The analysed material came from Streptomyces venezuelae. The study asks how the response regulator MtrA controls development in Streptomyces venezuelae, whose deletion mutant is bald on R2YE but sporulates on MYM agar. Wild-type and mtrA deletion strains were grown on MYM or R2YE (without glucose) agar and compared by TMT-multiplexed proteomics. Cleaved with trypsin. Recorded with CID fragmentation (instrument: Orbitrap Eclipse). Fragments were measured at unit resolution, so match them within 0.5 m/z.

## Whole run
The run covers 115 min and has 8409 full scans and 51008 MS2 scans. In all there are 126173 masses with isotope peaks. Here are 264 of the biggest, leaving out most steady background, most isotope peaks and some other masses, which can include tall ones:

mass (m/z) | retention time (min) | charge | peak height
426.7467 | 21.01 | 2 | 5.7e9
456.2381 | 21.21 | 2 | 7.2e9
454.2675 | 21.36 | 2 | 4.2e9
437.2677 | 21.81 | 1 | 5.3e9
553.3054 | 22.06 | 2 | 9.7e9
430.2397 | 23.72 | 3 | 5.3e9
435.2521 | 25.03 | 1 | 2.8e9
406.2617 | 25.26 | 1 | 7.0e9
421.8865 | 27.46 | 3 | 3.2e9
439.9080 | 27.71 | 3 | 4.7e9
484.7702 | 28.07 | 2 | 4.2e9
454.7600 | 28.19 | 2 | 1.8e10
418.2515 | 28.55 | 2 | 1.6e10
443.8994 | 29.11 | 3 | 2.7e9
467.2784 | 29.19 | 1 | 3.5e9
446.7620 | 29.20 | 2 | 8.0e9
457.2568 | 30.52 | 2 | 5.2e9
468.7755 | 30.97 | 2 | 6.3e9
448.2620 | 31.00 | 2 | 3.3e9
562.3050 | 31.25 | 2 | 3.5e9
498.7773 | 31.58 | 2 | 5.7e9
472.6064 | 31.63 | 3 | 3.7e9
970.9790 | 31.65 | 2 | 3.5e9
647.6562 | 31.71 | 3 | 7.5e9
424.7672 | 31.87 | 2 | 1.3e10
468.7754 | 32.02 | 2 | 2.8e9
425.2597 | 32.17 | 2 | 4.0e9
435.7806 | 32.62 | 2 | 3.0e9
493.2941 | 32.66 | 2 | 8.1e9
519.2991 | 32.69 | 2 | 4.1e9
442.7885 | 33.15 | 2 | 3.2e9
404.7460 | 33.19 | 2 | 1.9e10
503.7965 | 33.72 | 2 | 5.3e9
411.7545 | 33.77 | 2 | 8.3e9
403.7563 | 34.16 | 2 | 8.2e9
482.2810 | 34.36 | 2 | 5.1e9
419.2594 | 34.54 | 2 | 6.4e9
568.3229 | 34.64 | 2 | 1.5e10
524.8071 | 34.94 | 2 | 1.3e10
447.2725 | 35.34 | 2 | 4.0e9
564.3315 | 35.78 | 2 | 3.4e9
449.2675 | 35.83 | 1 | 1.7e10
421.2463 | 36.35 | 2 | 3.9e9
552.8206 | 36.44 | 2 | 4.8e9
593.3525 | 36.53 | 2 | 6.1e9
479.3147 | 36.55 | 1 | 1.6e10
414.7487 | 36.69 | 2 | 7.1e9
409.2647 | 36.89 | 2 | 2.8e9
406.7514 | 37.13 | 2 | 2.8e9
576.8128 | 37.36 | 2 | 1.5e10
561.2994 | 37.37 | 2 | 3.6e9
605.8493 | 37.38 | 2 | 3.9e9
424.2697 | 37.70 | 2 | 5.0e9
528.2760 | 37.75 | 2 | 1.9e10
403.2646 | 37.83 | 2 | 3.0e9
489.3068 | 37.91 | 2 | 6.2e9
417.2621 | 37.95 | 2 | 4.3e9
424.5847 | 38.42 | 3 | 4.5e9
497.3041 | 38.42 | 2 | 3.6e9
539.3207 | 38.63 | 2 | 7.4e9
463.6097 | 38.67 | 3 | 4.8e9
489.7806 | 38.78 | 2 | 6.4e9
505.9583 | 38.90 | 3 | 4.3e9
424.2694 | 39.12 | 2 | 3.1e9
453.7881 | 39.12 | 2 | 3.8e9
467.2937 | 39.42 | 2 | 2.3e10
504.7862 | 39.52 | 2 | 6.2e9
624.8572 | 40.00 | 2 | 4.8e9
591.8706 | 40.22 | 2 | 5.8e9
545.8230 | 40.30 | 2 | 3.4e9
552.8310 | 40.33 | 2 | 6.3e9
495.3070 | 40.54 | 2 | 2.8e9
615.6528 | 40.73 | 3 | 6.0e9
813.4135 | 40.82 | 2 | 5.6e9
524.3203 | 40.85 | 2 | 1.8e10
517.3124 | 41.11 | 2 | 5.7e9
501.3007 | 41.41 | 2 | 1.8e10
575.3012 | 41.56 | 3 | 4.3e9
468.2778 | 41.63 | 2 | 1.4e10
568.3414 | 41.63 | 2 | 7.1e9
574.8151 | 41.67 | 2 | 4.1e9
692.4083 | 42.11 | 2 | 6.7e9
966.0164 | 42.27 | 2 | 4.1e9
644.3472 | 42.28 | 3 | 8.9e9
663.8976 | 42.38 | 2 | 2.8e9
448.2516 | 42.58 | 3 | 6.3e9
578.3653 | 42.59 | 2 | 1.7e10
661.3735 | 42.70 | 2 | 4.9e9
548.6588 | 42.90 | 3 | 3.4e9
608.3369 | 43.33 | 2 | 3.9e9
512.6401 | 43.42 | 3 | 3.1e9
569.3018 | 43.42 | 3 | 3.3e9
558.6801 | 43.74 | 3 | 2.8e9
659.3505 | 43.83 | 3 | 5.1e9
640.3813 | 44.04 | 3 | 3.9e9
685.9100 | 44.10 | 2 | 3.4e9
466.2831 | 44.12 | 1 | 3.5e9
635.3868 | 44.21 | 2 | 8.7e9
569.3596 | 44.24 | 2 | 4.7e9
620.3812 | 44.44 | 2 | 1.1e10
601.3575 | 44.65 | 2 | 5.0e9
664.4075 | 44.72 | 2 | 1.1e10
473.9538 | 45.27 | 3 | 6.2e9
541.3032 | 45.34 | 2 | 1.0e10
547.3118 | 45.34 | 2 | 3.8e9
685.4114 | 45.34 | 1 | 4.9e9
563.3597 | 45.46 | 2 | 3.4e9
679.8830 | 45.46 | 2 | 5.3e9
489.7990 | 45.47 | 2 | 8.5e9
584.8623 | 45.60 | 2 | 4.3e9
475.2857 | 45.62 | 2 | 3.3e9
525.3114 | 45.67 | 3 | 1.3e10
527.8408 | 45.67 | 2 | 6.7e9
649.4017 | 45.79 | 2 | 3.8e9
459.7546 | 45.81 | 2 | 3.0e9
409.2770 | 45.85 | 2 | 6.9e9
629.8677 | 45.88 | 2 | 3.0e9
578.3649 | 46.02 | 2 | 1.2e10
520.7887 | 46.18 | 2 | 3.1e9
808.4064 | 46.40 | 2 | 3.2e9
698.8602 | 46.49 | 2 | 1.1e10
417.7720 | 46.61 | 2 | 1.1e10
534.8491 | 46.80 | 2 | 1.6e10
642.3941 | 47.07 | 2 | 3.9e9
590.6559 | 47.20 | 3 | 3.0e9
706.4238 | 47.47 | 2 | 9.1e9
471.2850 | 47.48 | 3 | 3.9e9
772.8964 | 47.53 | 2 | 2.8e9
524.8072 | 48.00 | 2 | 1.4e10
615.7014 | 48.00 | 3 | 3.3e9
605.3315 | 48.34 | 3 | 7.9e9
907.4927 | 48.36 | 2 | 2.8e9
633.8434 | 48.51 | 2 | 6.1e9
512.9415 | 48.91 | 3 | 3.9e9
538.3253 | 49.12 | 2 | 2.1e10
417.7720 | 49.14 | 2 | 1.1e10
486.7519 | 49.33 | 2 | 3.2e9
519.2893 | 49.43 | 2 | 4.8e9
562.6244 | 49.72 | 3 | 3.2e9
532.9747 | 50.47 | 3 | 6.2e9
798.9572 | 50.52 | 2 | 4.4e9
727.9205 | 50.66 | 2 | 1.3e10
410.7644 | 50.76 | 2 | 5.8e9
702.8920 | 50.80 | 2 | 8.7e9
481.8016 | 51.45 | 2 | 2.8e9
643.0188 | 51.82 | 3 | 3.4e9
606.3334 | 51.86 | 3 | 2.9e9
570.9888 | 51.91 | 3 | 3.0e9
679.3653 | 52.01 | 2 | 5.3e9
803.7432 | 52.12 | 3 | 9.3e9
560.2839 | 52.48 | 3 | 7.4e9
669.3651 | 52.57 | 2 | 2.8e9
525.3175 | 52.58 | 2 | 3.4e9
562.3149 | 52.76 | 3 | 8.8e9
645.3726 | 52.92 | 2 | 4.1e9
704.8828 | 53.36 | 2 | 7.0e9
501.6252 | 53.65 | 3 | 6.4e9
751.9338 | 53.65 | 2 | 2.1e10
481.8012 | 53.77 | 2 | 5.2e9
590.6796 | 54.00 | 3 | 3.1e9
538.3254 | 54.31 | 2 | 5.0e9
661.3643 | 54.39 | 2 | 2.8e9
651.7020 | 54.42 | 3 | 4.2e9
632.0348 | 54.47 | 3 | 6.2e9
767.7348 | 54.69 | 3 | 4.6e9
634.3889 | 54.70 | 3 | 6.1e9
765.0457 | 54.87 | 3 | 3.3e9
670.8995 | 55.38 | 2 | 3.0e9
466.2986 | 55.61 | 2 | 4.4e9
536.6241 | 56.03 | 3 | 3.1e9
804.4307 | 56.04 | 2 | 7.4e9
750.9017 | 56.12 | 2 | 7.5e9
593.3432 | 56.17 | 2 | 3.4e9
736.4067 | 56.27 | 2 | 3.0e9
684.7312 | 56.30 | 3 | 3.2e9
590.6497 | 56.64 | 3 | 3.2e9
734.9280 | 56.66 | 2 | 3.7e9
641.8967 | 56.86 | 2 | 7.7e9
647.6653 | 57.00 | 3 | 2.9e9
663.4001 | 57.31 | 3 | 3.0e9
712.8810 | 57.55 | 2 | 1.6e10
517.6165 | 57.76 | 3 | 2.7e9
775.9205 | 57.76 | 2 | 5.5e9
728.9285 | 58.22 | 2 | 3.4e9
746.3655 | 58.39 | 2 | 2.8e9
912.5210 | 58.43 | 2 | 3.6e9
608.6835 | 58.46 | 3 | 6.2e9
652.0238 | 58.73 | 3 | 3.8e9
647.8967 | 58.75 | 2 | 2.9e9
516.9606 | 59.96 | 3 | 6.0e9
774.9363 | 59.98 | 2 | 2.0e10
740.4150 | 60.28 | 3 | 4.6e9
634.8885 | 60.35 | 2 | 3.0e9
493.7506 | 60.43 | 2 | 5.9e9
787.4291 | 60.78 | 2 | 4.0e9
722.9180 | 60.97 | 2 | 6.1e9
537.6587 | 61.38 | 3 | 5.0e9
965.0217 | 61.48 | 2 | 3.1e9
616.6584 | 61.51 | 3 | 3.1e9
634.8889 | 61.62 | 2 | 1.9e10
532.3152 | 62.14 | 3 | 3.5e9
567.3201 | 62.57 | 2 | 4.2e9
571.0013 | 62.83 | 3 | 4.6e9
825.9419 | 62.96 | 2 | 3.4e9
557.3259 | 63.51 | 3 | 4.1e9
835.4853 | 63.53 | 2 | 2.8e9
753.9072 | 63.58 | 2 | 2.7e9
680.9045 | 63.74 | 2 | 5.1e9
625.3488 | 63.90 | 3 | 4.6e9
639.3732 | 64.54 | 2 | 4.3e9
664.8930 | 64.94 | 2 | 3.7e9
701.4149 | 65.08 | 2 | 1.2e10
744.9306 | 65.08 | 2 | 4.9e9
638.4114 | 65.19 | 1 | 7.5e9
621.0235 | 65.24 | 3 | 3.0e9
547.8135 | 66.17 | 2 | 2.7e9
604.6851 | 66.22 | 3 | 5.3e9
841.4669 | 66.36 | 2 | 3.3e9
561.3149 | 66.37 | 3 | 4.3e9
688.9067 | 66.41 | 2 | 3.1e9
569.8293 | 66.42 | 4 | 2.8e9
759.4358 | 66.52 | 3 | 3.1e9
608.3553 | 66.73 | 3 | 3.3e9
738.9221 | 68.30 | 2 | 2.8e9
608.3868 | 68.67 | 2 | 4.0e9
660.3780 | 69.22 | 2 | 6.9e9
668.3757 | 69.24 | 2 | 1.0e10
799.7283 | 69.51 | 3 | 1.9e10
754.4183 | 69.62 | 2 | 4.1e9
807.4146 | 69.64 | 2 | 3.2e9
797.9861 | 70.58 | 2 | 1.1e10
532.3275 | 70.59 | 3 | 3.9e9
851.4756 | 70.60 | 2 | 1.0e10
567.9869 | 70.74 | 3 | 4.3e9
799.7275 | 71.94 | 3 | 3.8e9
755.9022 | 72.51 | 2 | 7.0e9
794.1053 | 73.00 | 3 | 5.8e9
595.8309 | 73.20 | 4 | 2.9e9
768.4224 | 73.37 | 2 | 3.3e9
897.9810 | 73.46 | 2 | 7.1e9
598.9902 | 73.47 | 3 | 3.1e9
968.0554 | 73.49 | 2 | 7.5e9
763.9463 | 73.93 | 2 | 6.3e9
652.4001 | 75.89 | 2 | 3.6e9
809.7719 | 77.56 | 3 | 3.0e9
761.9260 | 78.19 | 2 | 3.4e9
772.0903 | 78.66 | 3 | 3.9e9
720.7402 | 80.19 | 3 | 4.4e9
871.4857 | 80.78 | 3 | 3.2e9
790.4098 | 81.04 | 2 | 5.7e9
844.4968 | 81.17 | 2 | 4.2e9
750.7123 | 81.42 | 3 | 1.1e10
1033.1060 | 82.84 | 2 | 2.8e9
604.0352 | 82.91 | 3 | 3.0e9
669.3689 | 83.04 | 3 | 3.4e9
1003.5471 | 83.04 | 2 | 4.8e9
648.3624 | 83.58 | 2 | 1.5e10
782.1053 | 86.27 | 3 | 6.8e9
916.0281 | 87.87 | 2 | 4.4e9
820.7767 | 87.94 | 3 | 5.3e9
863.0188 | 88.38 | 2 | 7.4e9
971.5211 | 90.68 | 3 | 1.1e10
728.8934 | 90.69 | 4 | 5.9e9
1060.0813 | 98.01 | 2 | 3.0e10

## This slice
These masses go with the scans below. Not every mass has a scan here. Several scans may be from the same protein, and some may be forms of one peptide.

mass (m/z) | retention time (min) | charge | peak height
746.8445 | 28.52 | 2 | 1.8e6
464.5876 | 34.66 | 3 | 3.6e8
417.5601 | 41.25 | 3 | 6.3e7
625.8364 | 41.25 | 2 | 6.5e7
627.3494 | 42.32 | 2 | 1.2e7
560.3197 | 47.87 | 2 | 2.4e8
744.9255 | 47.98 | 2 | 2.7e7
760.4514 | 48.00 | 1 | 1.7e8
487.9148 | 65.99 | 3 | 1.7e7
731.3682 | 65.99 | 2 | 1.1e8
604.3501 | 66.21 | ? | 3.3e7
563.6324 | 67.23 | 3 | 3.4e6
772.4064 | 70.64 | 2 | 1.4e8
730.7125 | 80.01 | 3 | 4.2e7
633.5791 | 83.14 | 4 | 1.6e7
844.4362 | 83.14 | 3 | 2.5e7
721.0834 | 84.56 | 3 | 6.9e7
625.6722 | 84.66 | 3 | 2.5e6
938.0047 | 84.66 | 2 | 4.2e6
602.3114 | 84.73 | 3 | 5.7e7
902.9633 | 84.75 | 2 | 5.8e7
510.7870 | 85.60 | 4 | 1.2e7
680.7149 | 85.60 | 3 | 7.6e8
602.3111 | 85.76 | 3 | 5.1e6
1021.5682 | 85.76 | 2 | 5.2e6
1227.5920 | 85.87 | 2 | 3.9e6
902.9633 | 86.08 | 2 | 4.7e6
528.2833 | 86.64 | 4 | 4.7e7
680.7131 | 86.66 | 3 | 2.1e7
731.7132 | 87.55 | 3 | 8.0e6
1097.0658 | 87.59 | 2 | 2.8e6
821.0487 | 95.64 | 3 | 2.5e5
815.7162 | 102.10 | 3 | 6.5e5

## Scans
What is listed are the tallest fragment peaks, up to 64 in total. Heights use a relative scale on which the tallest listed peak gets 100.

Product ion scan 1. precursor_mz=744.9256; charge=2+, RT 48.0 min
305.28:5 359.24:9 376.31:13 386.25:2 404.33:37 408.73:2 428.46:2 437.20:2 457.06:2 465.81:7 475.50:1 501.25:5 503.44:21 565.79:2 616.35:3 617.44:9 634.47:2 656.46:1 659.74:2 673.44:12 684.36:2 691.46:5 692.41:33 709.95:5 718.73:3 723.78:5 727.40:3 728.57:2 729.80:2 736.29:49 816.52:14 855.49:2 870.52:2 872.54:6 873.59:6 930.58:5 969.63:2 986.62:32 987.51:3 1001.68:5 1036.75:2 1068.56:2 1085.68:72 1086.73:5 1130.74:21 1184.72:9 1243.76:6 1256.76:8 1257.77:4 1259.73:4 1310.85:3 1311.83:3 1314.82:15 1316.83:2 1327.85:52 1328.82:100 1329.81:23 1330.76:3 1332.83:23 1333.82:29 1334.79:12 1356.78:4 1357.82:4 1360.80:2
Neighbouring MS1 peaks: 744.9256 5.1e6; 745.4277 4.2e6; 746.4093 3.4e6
Assignment: [+304.2071]-VVNQAGGAEIAR
Confidence: 99%
Protein: TerD family protein (DEJ46_27810, A0A5P2B2Y5)
Matched peaks: 359.24: y3, 376.31: a1, 404.33: b1, 503.44: b2, 616.35: y6, 617.44: b3, 673.44: y7, 736.29: p-H2O^2+, 816.52: b5, 872.54: y9, 873.59: b6, 930.58: b7, 969.63: y10-NH3, 986.62: y10, 987.51: y10 13C, 1001.68: b8, 1068.56: y11-NH3, 1085.68: y11, 1086.73: y11 13C, 1130.74: b9, 1243.76: b10, 1314.82: b11

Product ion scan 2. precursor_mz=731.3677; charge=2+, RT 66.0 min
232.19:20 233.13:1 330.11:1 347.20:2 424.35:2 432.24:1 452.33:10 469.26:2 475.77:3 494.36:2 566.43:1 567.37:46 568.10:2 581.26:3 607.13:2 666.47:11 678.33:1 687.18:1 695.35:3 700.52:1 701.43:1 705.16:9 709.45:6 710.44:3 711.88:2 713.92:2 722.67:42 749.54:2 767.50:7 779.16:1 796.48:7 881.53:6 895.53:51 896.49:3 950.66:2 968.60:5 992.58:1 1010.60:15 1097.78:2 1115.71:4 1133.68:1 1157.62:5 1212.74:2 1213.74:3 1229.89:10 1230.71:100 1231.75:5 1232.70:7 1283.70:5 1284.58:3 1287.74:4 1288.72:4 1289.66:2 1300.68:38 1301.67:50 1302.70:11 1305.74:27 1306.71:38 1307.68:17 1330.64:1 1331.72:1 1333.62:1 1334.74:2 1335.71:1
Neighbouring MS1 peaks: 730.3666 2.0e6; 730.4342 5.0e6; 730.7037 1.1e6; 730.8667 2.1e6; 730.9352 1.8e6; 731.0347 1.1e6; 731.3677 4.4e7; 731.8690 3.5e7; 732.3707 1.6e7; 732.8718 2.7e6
Assignment: [+304.2071]-FDVTNSFDGR
Confidence: 99%
Protein: Aldehyde dehydrogenase (DEJ46_10850, A0A5P2ANV9)
Matched peaks: 232.19: y2, 424.35: a1, 452.33: b1, 494.36: y4, 567.37: b2, 581.26: y5, 666.47: b3, 695.35: y6, 722.67: p-H2O^2+, 749.54: b4-H2O, 767.50: b4, 796.48: y7, 881.53: b5, 895.53: y8, 896.49: y8 13C, 968.60: b6, 1010.60: y9, 1115.71: b7, 1212.74: b8-H2O, 1213.74: b8-NH3, 1230.71: b8, 1231.75: b8 13C, 1287.74: b9, 1288.72: b9 13C

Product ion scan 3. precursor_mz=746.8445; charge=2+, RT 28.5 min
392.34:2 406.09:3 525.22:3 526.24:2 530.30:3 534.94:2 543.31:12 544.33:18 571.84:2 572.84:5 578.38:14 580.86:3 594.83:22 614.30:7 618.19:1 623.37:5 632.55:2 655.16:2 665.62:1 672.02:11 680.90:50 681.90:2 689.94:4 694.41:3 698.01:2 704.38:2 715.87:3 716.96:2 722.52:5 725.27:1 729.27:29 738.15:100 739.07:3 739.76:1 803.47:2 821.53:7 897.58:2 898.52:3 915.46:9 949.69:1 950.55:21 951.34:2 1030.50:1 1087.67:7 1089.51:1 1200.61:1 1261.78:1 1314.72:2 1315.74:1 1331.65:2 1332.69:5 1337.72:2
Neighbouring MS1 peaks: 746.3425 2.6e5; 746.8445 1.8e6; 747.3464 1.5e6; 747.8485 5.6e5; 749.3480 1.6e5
Assignment: [+304.2071]-SADGSVEHTGDN
Confidence: 99%
Protein: TerD family protein (DEJ46_27810, A0A5P2B2Y5)
Matched peaks: 392.34: b1, 406.09: y4, 525.22: y5-H2O, 543.31: y5, 544.33: b8^2+, 578.38: b3, 594.83: b9^2+, 623.37: b10^2+, 672.02: b11-H2O^2+, 680.90: b11^2+, 694.41: a5, 722.52: b5, 738.15: p-H2O^2+, 803.47: b6-H2O, 821.53: b6, 898.52: y9-NH3, 915.46: y9, 950.55: b7, 1087.67: b8, 1332.69: a11

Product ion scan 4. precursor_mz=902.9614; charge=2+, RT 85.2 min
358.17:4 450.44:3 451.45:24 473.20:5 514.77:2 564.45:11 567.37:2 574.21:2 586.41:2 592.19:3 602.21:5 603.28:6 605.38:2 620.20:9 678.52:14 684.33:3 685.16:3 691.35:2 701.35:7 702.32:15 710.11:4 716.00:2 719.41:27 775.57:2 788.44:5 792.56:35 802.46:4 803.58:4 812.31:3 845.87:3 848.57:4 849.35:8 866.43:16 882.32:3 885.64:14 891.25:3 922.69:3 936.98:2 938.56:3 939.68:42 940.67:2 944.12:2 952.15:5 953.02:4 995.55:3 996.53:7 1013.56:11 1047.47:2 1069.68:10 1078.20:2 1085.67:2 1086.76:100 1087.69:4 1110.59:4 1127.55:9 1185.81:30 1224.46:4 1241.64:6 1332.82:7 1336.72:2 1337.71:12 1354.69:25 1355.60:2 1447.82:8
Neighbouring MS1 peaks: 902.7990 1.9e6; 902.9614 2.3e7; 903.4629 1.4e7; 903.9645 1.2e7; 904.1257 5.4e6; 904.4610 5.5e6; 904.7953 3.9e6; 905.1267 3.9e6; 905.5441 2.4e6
Assignment: NDQDFVFFNNLK[+304.2071]
Confidence: 99%
Protein: TerD family protein (DEJ46_27810, A0A5P2B2Y5)
Matched peaks: 358.17: b3, 451.45: y1, 473.20: b4, 564.45: y2, 602.21: b5-H2O, 603.28: b5-NH3, 620.20: b5, 678.52: y3, 691.35: a6, 701.35: b6-H2O, 702.32: b6-NH3, 719.41: b6, 775.57: y4-NH3, 792.56: y4, 848.57: b7-H2O, 849.35: b7-NH3, 866.43: b7, 922.69: y5-NH3, 939.68: y5, 940.67: y5 13C, 995.55: b8-H2O, 996.53: b8-NH3, 1013.56: b8, 1069.68: y6-NH3, 1086.76: y6, 1087.69: y6 13C, 1110.59: b9-NH3, 1127.55: b9, 1185.81: y7, 1241.64: b10, 1332.82: y8, 1336.72: b11-H2O, 1337.71: b11-NH3, 1354.69: b11, 1355.60: b11 13C, 1447.82: y9

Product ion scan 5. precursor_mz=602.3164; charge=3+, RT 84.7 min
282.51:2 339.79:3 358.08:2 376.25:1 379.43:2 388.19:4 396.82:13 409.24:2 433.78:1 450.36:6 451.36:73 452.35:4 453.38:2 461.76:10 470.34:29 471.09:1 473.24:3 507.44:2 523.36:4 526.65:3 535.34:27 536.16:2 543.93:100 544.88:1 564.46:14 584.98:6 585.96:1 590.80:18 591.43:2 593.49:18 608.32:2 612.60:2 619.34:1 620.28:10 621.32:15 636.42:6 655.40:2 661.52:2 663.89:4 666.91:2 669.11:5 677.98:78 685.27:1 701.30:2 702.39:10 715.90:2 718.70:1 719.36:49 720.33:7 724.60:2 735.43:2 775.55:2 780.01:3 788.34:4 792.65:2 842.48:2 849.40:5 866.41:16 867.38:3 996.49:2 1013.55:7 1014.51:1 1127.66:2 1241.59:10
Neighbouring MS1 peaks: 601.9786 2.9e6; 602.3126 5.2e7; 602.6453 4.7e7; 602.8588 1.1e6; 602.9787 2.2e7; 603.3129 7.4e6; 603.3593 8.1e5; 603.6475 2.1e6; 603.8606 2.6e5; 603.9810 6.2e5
The same neutral mass as scan 4, at another charge and at about the same time. The peaks in common include scan 4's b5, b6, b7, b8, b9, b10, y1 and y2.
Assignment: NDQDFVFFNNLK[+304.2071]
Confidence: 90%
Protein: TerD family protein (DEJ46_27810, A0A5P2B2Y5)
Matched peaks: 339.79: y3^2+, 358.08: b3, 396.82: y4^2+, 451.36: y1, 452.35: y1 13C, 470.34: y5^2+, 473.24: b4, 507.44: b8^2+, 543.93: y6^2+, 564.46: y2, 593.49: y7^2+, 620.28: b5, 621.32: b10^2+, 661.52: y3-NH3, 666.91: y8^2+, 677.98: b11^2+, 702.39: b6-NH3, 719.36: b6, 720.33: b6 13C, 724.60: y9^2+, 849.40: b7-NH3, 866.41: b7, 867.38: b7 13C, 1013.55: b8, 1014.51: b8 13C, 1127.66: b9, 1241.59: b10

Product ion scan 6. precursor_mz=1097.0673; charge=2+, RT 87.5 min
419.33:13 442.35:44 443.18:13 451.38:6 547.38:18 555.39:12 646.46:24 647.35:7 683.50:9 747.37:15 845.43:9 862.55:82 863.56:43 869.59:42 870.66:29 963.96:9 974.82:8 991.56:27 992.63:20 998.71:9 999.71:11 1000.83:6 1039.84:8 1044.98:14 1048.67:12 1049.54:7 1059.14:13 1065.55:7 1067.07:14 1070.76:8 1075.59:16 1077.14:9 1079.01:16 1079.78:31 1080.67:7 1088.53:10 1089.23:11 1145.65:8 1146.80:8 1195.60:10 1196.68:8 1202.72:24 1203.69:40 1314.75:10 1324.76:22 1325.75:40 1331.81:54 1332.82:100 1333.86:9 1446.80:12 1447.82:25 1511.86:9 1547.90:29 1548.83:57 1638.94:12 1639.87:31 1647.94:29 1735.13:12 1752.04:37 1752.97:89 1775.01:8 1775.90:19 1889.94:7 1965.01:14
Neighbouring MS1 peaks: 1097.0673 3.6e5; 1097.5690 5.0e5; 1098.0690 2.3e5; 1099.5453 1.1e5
Assignment: [+304.2071]-NQVTDEGFEWQIPGLR
Confidence: 99%
Protein: RNA helicase (DEJ46_18740, A0A5P2ATG6)
Matched peaks: 419.33: b1, 442.35: y4, 443.18: y4 13C, 547.38: b2, 555.39: y5, 646.46: b3, 647.35: b3 13C, 683.50: y6, 747.37: b4, 845.43: b5-NH3, 862.55: b5, 863.56: b5 13C, 869.59: y7, 870.66: y7 13C, 991.56: b6, 992.63: b6 13C, 998.71: y8, 1048.67: b7, 1049.54: b7 13C, 1145.65: y9, 1195.60: b8, 1196.68: b8 13C, 1202.72: y10, 1314.75: y11-NH3, 1324.76: b9, 1331.81: y11, 1446.80: y12, 1547.90: y13, 1638.94: b11, 1752.04: b12, 1775.01: y15

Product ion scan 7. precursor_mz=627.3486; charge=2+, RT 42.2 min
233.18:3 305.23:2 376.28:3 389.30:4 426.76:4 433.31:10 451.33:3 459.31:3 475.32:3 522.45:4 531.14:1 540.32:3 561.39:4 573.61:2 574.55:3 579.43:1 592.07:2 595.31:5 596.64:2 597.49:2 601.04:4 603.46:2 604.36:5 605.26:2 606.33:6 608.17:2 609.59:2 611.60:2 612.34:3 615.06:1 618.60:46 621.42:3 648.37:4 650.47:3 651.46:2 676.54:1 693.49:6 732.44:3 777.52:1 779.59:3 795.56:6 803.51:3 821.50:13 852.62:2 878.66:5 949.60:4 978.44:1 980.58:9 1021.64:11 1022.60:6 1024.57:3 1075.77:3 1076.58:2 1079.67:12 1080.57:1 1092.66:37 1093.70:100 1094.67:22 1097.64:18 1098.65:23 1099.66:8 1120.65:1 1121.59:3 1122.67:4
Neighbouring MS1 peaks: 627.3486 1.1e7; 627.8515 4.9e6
Assignment: [+304.2071]-QQSFGQVR
Confidence: 99%
Protein: TerD family protein (DEJ46_27810, A0A5P2B2Y5)
Matched peaks: 433.31: b1, 459.31: y4, 561.39: b2, 606.33: y5, 618.60: p-H2O^2+, 648.37: b3, 693.49: y6, 777.52: b4-H2O, 795.56: b4, 803.51: y7-H2O, 821.50: y7, 852.62: b5, 980.58: b6, 1079.67: b7, 1080.57: b7 13C

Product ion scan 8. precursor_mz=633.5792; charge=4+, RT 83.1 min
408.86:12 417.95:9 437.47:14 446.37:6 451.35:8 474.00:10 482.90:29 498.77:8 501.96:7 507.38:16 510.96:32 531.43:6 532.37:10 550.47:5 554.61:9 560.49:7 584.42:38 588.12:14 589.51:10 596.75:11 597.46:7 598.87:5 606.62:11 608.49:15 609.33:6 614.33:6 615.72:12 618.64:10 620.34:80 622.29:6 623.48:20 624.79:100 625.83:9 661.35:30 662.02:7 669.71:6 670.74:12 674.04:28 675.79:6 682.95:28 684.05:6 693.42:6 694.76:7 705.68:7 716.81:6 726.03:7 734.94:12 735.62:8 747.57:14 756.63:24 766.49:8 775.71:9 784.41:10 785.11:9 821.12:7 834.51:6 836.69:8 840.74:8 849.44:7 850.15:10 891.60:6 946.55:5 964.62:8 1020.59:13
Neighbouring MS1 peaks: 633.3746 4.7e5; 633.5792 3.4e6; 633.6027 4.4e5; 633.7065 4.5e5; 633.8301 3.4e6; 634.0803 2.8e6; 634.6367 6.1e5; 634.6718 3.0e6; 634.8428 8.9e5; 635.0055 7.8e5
Assignment: [+304.2071]-LLDSTGEFTAEVPTSATGQFR
Confidence: 99%
Protein: DUF1416 domain-containing protein (DEJ51_15095, A0A5P2DQ24)
Matched peaks: 482.90: y9^2+, 507.38: y4, 510.96: b7^2+, 531.43: b2, 532.37: y10^2+, 584.42: b8^2+, 596.75: y11^2+, 608.49: y5, 609.33: y5 13C, 661.35: y6-H2O or b10-H2O^2+, 670.74: b10^2+, 682.95: y13^2+, 734.94: b11^2+, 756.63: y14^2+, 766.49: y7, 775.71: b12-H2O^2+, 784.41: b12^2+, 821.12: y15^2+, 834.51: b5, 891.60: b6, 946.55: y9-H2O, 964.62: y9, 1020.59: b7

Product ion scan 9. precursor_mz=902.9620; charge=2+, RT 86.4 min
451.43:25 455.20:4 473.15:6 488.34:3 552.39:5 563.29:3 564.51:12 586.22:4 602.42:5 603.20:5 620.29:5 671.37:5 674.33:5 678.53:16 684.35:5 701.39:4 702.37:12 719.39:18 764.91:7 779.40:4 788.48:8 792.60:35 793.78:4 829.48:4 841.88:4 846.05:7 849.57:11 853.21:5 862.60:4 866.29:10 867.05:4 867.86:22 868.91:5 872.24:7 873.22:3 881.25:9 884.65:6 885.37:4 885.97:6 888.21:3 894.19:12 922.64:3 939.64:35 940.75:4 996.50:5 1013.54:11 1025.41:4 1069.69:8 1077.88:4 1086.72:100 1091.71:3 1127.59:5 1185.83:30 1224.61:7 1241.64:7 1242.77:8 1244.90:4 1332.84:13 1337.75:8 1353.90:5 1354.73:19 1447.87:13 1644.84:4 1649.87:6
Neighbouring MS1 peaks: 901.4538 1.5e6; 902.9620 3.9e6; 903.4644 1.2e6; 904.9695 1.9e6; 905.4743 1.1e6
Same precursor as scan 4. Shared peaks include that scan's y2, y3, y4, y5, y6, y7, y8 and y9.
Assignment: NDQDFVFFNNLK[+304.2071]
Confidence: 99%
Protein: TerD family protein (DEJ46_27810, A0A5P2B2Y5)
Matched peaks: 451.43: y1, 455.20: b4-H2O, 473.15: b4, 564.51: y2, 602.42: b5-H2O, 603.20: b5-NH3, 620.29: b5, 678.53: y3, 701.39: b6-H2O, 702.37: b6-NH3, 719.39: b6, 788.48: y10^2+, 792.60: y4, 793.78: y4 13C, 846.05: y11^2+, 849.57: b7-NH3, 894.19: p-H2O^2+, 922.64: y5-NH3, 939.64: y5, 940.75: y5 13C, 996.50: b8-NH3, 1013.54: b8, 1069.69: y6-NH3, 1086.72: y6, 1127.59: b9, 1185.83: y7, 1224.61: b10-NH3, 1241.64: b10, 1332.84: y8, 1337.75: b11-NH3, 1354.73: b11, 1447.87: y9

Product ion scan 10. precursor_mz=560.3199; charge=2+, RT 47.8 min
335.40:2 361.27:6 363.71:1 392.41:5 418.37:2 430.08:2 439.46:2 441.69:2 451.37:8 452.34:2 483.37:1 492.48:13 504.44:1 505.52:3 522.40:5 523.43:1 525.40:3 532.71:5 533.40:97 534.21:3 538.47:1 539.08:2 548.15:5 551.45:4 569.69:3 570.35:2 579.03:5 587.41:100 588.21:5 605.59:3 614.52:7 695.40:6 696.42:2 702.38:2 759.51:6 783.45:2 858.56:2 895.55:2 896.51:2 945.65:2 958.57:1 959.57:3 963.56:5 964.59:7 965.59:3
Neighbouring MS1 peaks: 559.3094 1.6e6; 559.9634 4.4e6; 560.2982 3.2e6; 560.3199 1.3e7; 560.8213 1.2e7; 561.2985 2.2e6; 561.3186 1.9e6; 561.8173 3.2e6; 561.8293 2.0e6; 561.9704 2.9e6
Assignment: [+304.2071]-IDPEVSR
Confidence: 65%
Other contenders: another sequence or form (35%)
Protein: RNA helicase (DEJ46_18740, A0A5P2ATG6), if the peptide is right
Matched peaks: 361.27: y3, 418.37: b1, 505.52: a2, 533.40: b2, 534.21: b2 13C, 551.45: p-H2O^2+, 587.41: y5, 759.51: b4, 858.56: b5

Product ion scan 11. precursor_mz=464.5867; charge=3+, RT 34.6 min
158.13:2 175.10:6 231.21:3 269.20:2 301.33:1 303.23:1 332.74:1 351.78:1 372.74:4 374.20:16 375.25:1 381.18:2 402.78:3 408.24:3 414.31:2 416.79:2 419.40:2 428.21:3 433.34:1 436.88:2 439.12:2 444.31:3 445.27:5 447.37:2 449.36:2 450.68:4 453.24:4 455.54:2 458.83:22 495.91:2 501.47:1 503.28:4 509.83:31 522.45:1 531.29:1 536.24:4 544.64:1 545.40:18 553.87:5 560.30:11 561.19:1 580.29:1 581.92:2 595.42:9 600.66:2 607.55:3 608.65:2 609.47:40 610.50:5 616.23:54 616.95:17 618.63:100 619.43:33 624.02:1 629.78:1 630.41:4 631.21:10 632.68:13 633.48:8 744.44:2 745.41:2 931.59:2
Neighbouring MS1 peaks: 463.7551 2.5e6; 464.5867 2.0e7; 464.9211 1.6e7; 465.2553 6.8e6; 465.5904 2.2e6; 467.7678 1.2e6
Assignment: [+304.2071]-RWNAGEAQR
Confidence: 99%
Protein: Aldehyde dehydrogenase (DEJ46_10850, A0A5P2ANV9)
Matched peaks: 175.10: y1, 231.21: b1^2+, 374.20: y3, 375.25: y3 13C, 416.79: b4^2+, 445.27: b5^2+, 458.83: p-H2O^3+, 503.28: y4, 509.83: b6^2+, 536.24: b7-H2O^2+, 545.40: b7^2+, 560.30: y5, 561.19: y5 13C, 609.47: b8^2+, 630.41: b2-NH3, 631.21: y6, 744.44: b3-NH3

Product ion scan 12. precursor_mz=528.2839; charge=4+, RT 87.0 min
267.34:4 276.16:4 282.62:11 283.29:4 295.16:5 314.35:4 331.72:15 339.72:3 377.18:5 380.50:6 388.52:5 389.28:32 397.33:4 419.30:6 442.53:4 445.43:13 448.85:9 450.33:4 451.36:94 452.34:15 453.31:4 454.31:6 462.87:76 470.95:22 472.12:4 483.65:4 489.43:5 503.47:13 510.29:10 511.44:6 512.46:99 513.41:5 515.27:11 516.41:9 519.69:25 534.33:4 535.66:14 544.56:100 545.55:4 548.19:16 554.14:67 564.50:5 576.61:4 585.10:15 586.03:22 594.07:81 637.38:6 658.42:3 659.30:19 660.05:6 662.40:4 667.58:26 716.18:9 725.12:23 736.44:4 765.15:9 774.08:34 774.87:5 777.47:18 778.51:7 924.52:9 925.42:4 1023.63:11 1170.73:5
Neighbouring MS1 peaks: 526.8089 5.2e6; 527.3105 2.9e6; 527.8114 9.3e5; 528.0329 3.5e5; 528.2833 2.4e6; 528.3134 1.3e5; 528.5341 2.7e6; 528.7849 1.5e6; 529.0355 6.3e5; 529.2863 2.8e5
Compared with scan 5, this peptide measures about 305.18 Da heavier. Recurring here: that scan's y1 and y2. Moved by the same mass, divided by the ion's charge: that scan's b10^2+ to 774.08.
Assignment: [+304.2071]-NDQDFVFFN[+0.9840]NLK[+304.2071]
Confidence: 60%
Other contenders: [+304.2071]-NDQDFVFFNN[+0.9840]LK[+304.2071] (40%)
Protein: TerD family protein (DEJ46_27810, A0A5P2B2Y5)
Matched peaks (best match): 331.72: b3^2+, 389.28: b4^2+, 397.33: y4^2+, 419.30: b1, 451.36: y1, 452.34: y1 13C, 462.87: b5^2+, 470.95: y5^2+, 503.47: b6-H2O^2+, 512.46: b6^2+, 534.33: b2, 544.56: y6^2+, 564.50: y2, 586.03: b7^2+, 594.07: y7^2+, 659.30: b8^2+, 662.40: b3, 667.58: y8^2+, 716.18: y9-H2O^2+, 725.12: y9^2+, 765.15: b10-H2O^2+, 774.08: b10^2+, 777.47: b4, 778.51: b4 13C, 924.52: b5, 925.42: b5 13C, 1023.63: b6, 1170.73: b7

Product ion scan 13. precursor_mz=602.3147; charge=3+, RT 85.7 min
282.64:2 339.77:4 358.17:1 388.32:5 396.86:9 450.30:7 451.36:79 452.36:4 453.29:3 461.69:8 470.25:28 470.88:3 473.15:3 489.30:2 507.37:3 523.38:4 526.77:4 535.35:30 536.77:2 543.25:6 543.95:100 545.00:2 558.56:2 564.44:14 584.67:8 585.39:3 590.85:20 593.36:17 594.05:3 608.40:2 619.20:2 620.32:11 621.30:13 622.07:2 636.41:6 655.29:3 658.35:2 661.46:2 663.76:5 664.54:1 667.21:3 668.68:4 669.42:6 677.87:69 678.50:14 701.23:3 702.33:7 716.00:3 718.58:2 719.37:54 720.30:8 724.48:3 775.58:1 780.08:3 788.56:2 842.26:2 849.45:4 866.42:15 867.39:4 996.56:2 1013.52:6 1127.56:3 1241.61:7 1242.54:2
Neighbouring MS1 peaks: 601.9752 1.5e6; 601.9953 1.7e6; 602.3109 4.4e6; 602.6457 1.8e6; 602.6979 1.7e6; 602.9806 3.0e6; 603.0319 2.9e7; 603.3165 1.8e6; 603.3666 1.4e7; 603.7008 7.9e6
Same precursor as scan 5. The peaks in common include scan 5's y1, y2, y3^2+, y4^2+, y5^2+, y6^2+, y7^2+ and y9^2+.
Assignment: NDQDFVFFNNLK[+304.2071]
Confidence: 90%
Protein: TerD family protein (DEJ46_27810, A0A5P2B2Y5)
Matched peaks: 339.77: y3^2+, 358.17: b3, 396.86: y4^2+, 451.36: y1, 452.36: y1 13C, 470.25: y5^2+, 473.15: b4, 507.37: b8^2+, 543.95: y6^2+, 564.44: y2, 593.36: y7^2+, 620.32: b5, 621.30: b10^2+, 677.87: b11^2+, 678.50: y3, 702.33: b6-NH3, 719.37: b6, 720.30: b6 13C, 724.48: y9^2+, 866.42: b7, 867.39: b7 13C, 1013.52: b8, 1127.56: b9, 1241.61: b10, 1242.54: b10 13C

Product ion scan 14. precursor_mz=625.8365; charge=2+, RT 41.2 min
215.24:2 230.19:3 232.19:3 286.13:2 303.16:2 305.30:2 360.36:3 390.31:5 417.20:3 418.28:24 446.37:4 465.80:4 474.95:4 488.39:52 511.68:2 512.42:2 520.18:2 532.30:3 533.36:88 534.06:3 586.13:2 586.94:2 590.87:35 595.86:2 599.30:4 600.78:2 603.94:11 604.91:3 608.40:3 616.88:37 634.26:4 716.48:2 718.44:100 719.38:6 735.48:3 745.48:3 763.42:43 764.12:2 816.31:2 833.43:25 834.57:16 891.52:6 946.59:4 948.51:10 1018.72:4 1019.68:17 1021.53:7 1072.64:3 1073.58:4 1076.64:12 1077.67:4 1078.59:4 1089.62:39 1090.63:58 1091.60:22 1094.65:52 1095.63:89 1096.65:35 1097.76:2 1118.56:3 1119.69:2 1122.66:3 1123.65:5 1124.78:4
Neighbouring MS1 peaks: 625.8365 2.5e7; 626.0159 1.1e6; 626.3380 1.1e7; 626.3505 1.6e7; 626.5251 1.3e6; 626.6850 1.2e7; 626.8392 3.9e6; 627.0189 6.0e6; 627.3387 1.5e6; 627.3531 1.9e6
Assignment: [+304.2071]-LDTEAGGAGR
Confidence: 99%
Protein: Aldehyde dehydrogenase (DEJ46_10850, A0A5P2ANV9)
Matched peaks: 215.24: y2-NH3, 232.19: y2, 286.13: y3-NH3, 303.16: y3, 360.36: y4, 390.31: a1, 418.28: b1, 488.39: y6, 533.36: b2, 599.30: y7-H2O, 616.88: p-H2O^2+, 718.44: y8, 719.38: y8 13C, 735.48: a4, 745.48: b4-H2O, 763.42: b4, 833.43: y9, 891.52: b6, 948.51: b7, 1019.68: b8, 1076.64: b9, 1077.67: b9 13C

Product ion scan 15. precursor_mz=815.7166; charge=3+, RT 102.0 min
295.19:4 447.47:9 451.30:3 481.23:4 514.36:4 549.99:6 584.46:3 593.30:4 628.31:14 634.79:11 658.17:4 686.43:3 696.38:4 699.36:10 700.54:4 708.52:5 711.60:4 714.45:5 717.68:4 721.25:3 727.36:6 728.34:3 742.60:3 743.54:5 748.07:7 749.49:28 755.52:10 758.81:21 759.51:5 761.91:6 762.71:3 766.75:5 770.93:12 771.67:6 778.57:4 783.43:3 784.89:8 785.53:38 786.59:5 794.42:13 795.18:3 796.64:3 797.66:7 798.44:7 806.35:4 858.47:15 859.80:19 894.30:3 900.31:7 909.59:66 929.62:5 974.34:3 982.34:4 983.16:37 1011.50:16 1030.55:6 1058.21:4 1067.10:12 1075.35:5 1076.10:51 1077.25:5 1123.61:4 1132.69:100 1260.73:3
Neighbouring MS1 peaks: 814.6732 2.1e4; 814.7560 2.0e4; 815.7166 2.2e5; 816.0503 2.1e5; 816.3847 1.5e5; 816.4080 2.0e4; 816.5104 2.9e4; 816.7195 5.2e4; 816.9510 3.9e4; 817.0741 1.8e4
Assignment: [+304.2071]-YDLSEDASTETAMVFGELY
Confidence: 90%
Protein: TerD family protein (DEJ46_27810, A0A5P2B2Y5)
Matched peaks: 295.19: y2, 481.23: y4, 628.31: y5, 634.79: b9-H2O^2+, 696.38: b3, 699.36: b10-H2O^2+, 708.52: b10^2+, 727.36: y6, 728.34: y6 13C, 755.52: a4, 758.81: b11^2+, 783.43: b4, 785.53: b12-H2O^2+, 794.42: b12^2+, 858.47: y7, 859.80: b13^2+, 909.59: b14^2+, 929.62: y8, 983.16: b15^2+, 1011.50: b16^2+, 1030.55: y9, 1067.10: b17-H2O^2+, 1076.10: b17^2+, 1132.69: b18^2+, 1260.73: y11

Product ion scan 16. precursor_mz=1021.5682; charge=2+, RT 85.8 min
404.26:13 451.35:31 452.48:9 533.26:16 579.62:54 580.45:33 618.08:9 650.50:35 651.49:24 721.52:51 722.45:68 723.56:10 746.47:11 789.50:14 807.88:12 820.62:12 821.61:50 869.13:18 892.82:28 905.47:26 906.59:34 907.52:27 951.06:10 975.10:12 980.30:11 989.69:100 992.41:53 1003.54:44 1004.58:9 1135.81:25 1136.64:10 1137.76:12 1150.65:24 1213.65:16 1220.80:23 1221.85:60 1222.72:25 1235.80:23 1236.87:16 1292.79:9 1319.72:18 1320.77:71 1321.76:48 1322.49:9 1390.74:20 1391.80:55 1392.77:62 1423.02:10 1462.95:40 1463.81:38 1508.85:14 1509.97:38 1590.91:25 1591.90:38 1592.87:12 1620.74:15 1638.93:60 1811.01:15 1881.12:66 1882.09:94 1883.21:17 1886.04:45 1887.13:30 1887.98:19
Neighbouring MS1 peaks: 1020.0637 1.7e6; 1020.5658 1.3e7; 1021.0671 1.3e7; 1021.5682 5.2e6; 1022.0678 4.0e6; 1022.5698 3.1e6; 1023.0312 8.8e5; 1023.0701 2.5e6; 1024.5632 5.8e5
Assignment: [+304.2071]-VESWVDEAVAAGAK[+304.2071] via the M+2 peak
Confidence: 90%
Protein: Aldehyde dehydrogenase (DEJ46_10850, A0A5P2ANV9)
Matched peaks: 404.26: b1, 451.35: y1, 452.48: y1 13C, 533.26: b2, 579.62: y3, 618.08: y10^2+, 650.50: y4, 721.52: y5, 820.62: y6, 905.47: b5, 1135.81: y9, 1136.64: y9 13C, 1220.80: b8, 1319.72: b9, 1390.74: b10

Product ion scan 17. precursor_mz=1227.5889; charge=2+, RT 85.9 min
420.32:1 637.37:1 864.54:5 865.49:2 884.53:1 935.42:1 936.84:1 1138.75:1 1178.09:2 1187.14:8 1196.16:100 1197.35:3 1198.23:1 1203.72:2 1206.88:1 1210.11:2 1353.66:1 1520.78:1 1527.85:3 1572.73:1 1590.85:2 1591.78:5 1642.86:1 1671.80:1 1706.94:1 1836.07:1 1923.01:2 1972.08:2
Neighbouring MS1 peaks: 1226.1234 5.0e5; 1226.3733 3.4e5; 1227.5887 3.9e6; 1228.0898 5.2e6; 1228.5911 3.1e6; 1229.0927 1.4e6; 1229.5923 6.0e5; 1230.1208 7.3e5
Assignment: [+304.2071]-DLSEDASTETAM[+15.9949]VFGELYR
Confidence: 90%
Protein: TerD family protein (DEJ46_27810, A0A5P2B2Y5)
Matched peaks: 420.32: b1, 637.37: y5, 864.54: b5, 1353.66: b10, 1590.85: y14

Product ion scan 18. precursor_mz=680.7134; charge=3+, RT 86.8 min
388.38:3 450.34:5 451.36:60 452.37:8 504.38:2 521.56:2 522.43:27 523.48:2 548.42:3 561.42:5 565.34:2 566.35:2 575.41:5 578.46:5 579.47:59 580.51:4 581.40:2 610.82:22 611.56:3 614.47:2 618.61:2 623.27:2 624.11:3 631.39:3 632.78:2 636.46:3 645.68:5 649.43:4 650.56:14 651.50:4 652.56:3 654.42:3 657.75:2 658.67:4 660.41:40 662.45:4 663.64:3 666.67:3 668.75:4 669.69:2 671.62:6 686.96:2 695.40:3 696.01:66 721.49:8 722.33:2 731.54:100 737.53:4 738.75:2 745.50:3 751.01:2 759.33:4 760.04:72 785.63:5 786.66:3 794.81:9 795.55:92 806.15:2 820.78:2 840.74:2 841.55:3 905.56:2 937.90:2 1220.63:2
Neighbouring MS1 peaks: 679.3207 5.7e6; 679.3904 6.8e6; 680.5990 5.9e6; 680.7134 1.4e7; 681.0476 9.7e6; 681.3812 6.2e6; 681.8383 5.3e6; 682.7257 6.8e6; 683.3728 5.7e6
Assignment: [+304.2071]-VESWVDEAVAAGAK[+304.2071]
Confidence: 99%
Protein: Aldehyde dehydrogenase (DEJ46_10850, A0A5P2ANV9)
Matched peaks: 451.36: y1, 452.37: y1 13C, 504.38: y2-H2O, 522.43: y2, 523.48: y2 13C, 561.42: y3-H2O, 575.41: b7^2+, 579.47: y3, 580.51: y3 13C, 610.82: b8^2+, 650.56: y4, 660.41: b9^2+, 696.01: b10^2+, 721.49: y5, 722.33: y5 13C, 731.54: b11^2+, 760.04: b12^2+, 795.55: b13^2+, 905.56: b5, 1220.63: b8

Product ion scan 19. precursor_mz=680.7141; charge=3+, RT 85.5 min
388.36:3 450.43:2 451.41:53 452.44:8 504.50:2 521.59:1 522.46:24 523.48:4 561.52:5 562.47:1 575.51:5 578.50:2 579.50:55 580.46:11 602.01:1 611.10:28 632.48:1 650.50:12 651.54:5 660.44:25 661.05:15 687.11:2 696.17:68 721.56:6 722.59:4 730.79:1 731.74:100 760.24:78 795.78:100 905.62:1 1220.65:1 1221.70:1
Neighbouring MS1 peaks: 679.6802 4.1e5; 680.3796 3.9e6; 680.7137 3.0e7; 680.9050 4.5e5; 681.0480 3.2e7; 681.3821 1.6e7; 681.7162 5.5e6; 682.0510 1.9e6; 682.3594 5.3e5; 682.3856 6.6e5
The same precursor as scan 18. Recurring here: that scan's b11^2+, b12^2+, b13^2+, y1, y2, y3, y4 and y5.
Assignment: [+304.2071]-VESWVDEAVAAGAK[+304.2071]
Confidence: 99%
Protein: Aldehyde dehydrogenase (DEJ46_10850, A0A5P2ANV9)
Matched peaks: 451.41: y1, 452.44: y1 13C, 522.46: y2, 523.48: y2 13C, 561.52: y3-H2O, 562.47: y3-H2O 13C, 575.51: b7^2+, 579.50: y3, 580.46: y3 13C, 611.10: b8^2+, 650.50: y4, 660.44: b9^2+, 687.11: b10-H2O^2+, 696.17: b10^2+, 721.56: y5, 731.74: b11^2+, 760.24: b12^2+, 795.78: b13^2+, 905.62: b5, 1220.65: b8, 1221.70: b8 13C

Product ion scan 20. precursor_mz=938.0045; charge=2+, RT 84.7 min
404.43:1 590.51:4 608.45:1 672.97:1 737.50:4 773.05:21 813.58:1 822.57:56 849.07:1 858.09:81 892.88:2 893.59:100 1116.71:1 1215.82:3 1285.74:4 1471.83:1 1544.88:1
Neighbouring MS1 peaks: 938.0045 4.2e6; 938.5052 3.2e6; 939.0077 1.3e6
Assignment: [+304.2071]-VSVPTEAQVEEAVAAA
Confidence: 90%
Protein: Aldehyde dehydrogenase (DEJ46_10850, A0A5P2ANV9)
Matched peaks: 404.43: b1, 590.51: b3, 737.50: b11^2+, 773.05: b12^2+, 1116.71: b8, 1215.82: b9, 1285.74: y13, 1471.83: y15, 1544.88: b12

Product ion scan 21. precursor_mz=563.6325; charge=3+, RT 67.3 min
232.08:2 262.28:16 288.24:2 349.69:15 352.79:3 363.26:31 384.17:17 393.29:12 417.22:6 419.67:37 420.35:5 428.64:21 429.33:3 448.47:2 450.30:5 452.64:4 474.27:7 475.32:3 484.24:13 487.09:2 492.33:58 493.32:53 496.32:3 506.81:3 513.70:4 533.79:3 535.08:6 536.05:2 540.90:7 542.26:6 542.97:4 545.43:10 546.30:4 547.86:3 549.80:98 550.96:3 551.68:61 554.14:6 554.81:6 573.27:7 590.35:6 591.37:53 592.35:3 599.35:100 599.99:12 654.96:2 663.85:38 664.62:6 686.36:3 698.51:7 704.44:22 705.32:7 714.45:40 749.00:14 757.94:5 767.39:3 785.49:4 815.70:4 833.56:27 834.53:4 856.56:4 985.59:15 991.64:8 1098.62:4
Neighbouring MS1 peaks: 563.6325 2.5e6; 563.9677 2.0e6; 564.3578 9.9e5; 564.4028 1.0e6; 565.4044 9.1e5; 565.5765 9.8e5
Assignment: [+304.2071]-FVM[+15.9949]SAELVETSR
Confidence: 99%
Protein: RNA helicase (DEJ46_18740, A0A5P2ATG6)
Matched peaks: 262.28: y2, 352.79: y6^2+, 363.26: y3, 393.29: b4^2+, 417.22: y7^2+, 484.24: b6-H2O^2+, 492.33: y4, 496.32: y9^2+, 540.90: b7-H2O^2+, 549.80: b7^2+, 591.37: y5, 592.35: y5 13C, 599.35: b8^2+, 654.96: b9-H2O^2+, 663.85: b9^2+, 698.51: b3, 704.44: y6, 705.32: y6 13C, 714.45: b10^2+, 749.00: b11-H2O^2+, 757.94: b11^2+, 785.49: b4, 833.56: y7, 834.53: y7 13C, 856.56: b5, 985.59: b6, 991.64: y9, 1098.62: b7

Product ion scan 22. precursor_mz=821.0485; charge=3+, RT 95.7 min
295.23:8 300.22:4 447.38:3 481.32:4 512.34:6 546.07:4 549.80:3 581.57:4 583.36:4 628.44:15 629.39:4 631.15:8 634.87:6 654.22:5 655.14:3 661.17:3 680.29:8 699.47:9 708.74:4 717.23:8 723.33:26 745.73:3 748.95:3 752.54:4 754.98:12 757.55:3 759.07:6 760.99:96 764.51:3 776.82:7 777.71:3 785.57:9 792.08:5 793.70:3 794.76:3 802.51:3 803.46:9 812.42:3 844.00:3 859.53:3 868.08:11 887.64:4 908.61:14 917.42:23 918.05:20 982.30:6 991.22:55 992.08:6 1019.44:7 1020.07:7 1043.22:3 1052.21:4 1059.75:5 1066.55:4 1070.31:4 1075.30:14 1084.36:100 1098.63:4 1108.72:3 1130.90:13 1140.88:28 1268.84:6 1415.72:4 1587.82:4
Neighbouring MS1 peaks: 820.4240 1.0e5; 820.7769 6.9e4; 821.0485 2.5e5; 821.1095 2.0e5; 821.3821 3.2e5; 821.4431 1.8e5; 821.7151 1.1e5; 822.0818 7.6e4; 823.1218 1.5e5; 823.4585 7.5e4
Compared with scan 15, this peptide measures about 16.00 Da heavier. Recurring here: that scan's b11^2+, y2, y4 and y5. Moved by the same mass, divided by the ion's charge: scan 15's b13^2+ to 868.08, b14^2+ to 917.42, b15^2+ to 991.22, b16^2+ to 1019.44, b17^2+ to 1084.36.
Assignment: [+304.2071]-YDLSEDASTETAM[+15.9949]VFGELY
Confidence: 90%
Protein: TerD family protein (DEJ46_27810, A0A5P2B2Y5)
Matched peaks: 295.23: y2, 481.32: y4, 583.36: b2, 628.44: y5, 629.39: y5 13C, 634.87: b9-H2O^2+, 699.47: b10-H2O^2+, 759.07: b11^2+, 760.99: b18^3+, 785.57: b12-H2O^2+, 868.08: b13^2+, 908.61: b14-H2O^2+, 917.42: b14^2+, 991.22: b15^2+, 1019.44: b16^2+, 1075.30: b17-H2O^2+, 1084.36: b17^2+, 1098.63: b7, 1140.88: b18^2+, 1415.72: b10, 1587.82: b12

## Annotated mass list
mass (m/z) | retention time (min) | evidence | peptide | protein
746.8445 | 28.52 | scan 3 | [+304.2071]-SADGSVEHTGDN | TerD family protein (A0A5P2B2Y5)
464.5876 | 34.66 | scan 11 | [+304.2071]-RWNAGEAQR | Aldehyde dehydrogenase (A0A5P2ANV9)
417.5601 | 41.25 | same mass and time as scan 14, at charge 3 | [+304.2071]-LDTEAGGAGR | Aldehyde dehydrogenase (A0A5P2ANV9)
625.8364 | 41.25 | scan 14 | [+304.2071]-LDTEAGGAGR | Aldehyde dehydrogenase (A0A5P2ANV9)
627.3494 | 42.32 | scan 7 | [+304.2071]-QQSFGQVR | TerD family protein (A0A5P2B2Y5)
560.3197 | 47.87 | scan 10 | [+304.2071]-IDPEVSR (uncertain) | RNA helicase (A0A5P2ATG6), if the peptide is right
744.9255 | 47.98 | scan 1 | [+304.2071]-VVNQAGGAEIAR | TerD family protein (A0A5P2B2Y5)
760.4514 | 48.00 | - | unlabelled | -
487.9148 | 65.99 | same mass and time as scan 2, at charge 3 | [+304.2071]-FDVTNSFDGR | Aldehyde dehydrogenase (A0A5P2ANV9)
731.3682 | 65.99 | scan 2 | [+304.2071]-FDVTNSFDGR | Aldehyde dehydrogenase (A0A5P2ANV9)
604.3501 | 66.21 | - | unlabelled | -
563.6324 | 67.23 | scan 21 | [+304.2071]-FVM[+15.9949]SAELVETSR | RNA helicase (A0A5P2ATG6)
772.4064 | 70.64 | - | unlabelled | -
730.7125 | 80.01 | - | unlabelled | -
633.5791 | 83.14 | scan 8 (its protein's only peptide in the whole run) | [+304.2071]-LLDSTGEFTAEVPTSATGQFR | DUF1416 domain-containing protein (A0A5P2DQ24) (rests on one peptide)
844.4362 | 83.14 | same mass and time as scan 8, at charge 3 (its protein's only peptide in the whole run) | [+304.2071]-LLDSTGEFTAEVPTSATGQFR | DUF1416 domain-containing protein (A0A5P2DQ24) (rests on one peptide)
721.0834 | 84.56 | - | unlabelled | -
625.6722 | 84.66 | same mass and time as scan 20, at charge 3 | [+304.2071]-VSVPTEAQVEEAVAAA | Aldehyde dehydrogenase (A0A5P2ANV9)
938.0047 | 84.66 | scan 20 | [+304.2071]-VSVPTEAQVEEAVAAA | Aldehyde dehydrogenase (A0A5P2ANV9)
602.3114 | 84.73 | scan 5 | NDQDFVFFNNLK[+304.2071] | TerD family protein (A0A5P2B2Y5)
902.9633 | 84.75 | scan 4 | NDQDFVFFNNLK[+304.2071] | TerD family protein (A0A5P2B2Y5)
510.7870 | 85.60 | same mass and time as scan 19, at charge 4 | [+304.2071]-VESWVDEAVAAGAK[+304.2071] | Aldehyde dehydrogenase (A0A5P2ANV9)
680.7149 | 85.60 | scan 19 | [+304.2071]-VESWVDEAVAAGAK[+304.2071] | Aldehyde dehydrogenase (A0A5P2ANV9)
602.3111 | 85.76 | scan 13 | NDQDFVFFNNLK[+304.2071] | TerD family protein (A0A5P2B2Y5)
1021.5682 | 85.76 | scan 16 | [+304.2071]-VESWVDEAVAAGAK[+304.2071] via the M+2 peak | Aldehyde dehydrogenase (A0A5P2ANV9)
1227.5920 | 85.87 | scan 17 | [+304.2071]-DLSEDASTETAM[+15.9949]VFGELYR | TerD family protein (A0A5P2B2Y5)
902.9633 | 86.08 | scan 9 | NDQDFVFFNNLK[+304.2071] | TerD family protein (A0A5P2B2Y5)
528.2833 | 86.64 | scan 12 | [+304.2071]-NDQDFVFFN[+0.9840]NLK[+304.2071] (site uncertain) | TerD family protein (A0A5P2B2Y5)
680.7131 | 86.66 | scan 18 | [+304.2071]-VESWVDEAVAAGAK[+304.2071] | Aldehyde dehydrogenase (A0A5P2ANV9)
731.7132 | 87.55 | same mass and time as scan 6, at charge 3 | [+304.2071]-NQVTDEGFEWQIPGLR | RNA helicase (A0A5P2ATG6)
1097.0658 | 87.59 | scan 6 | [+304.2071]-NQVTDEGFEWQIPGLR | RNA helicase (A0A5P2ATG6)
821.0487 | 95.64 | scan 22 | [+304.2071]-YDLSEDASTETAM[+15.9949]VFGELY | TerD family protein (A0A5P2B2Y5)
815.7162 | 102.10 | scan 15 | [+304.2071]-YDLSEDASTETAMVFGELY | TerD family protein (A0A5P2B2Y5)

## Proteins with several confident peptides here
- Scans 1, 3, 4, 5, 7, 9, 12, 13, 15, 17 and 22: 6 peptides of TerD family protein (DEJ46_27810, A0A5P2B2Y5). These scans cover residues 56-79, 118-125 and 131-162 of its 191 residues.
- Scans 2, 11, 14, 16, 18, 19 and 20: 5 peptides of Aldehyde dehydrogenase (DEJ46_10850, A0A5P2ANV9). These scans cover residues 20-29, 34-49, 117-135 and 338-351 of its 481 residues.
- Scans 6 and 21: 2 peptides of RNA helicase (DEJ46_18740, A0A5P2ATG6). These scans cover residues 680-691 and 897-912 of its 1324 residues. Scan 10 may belong here too.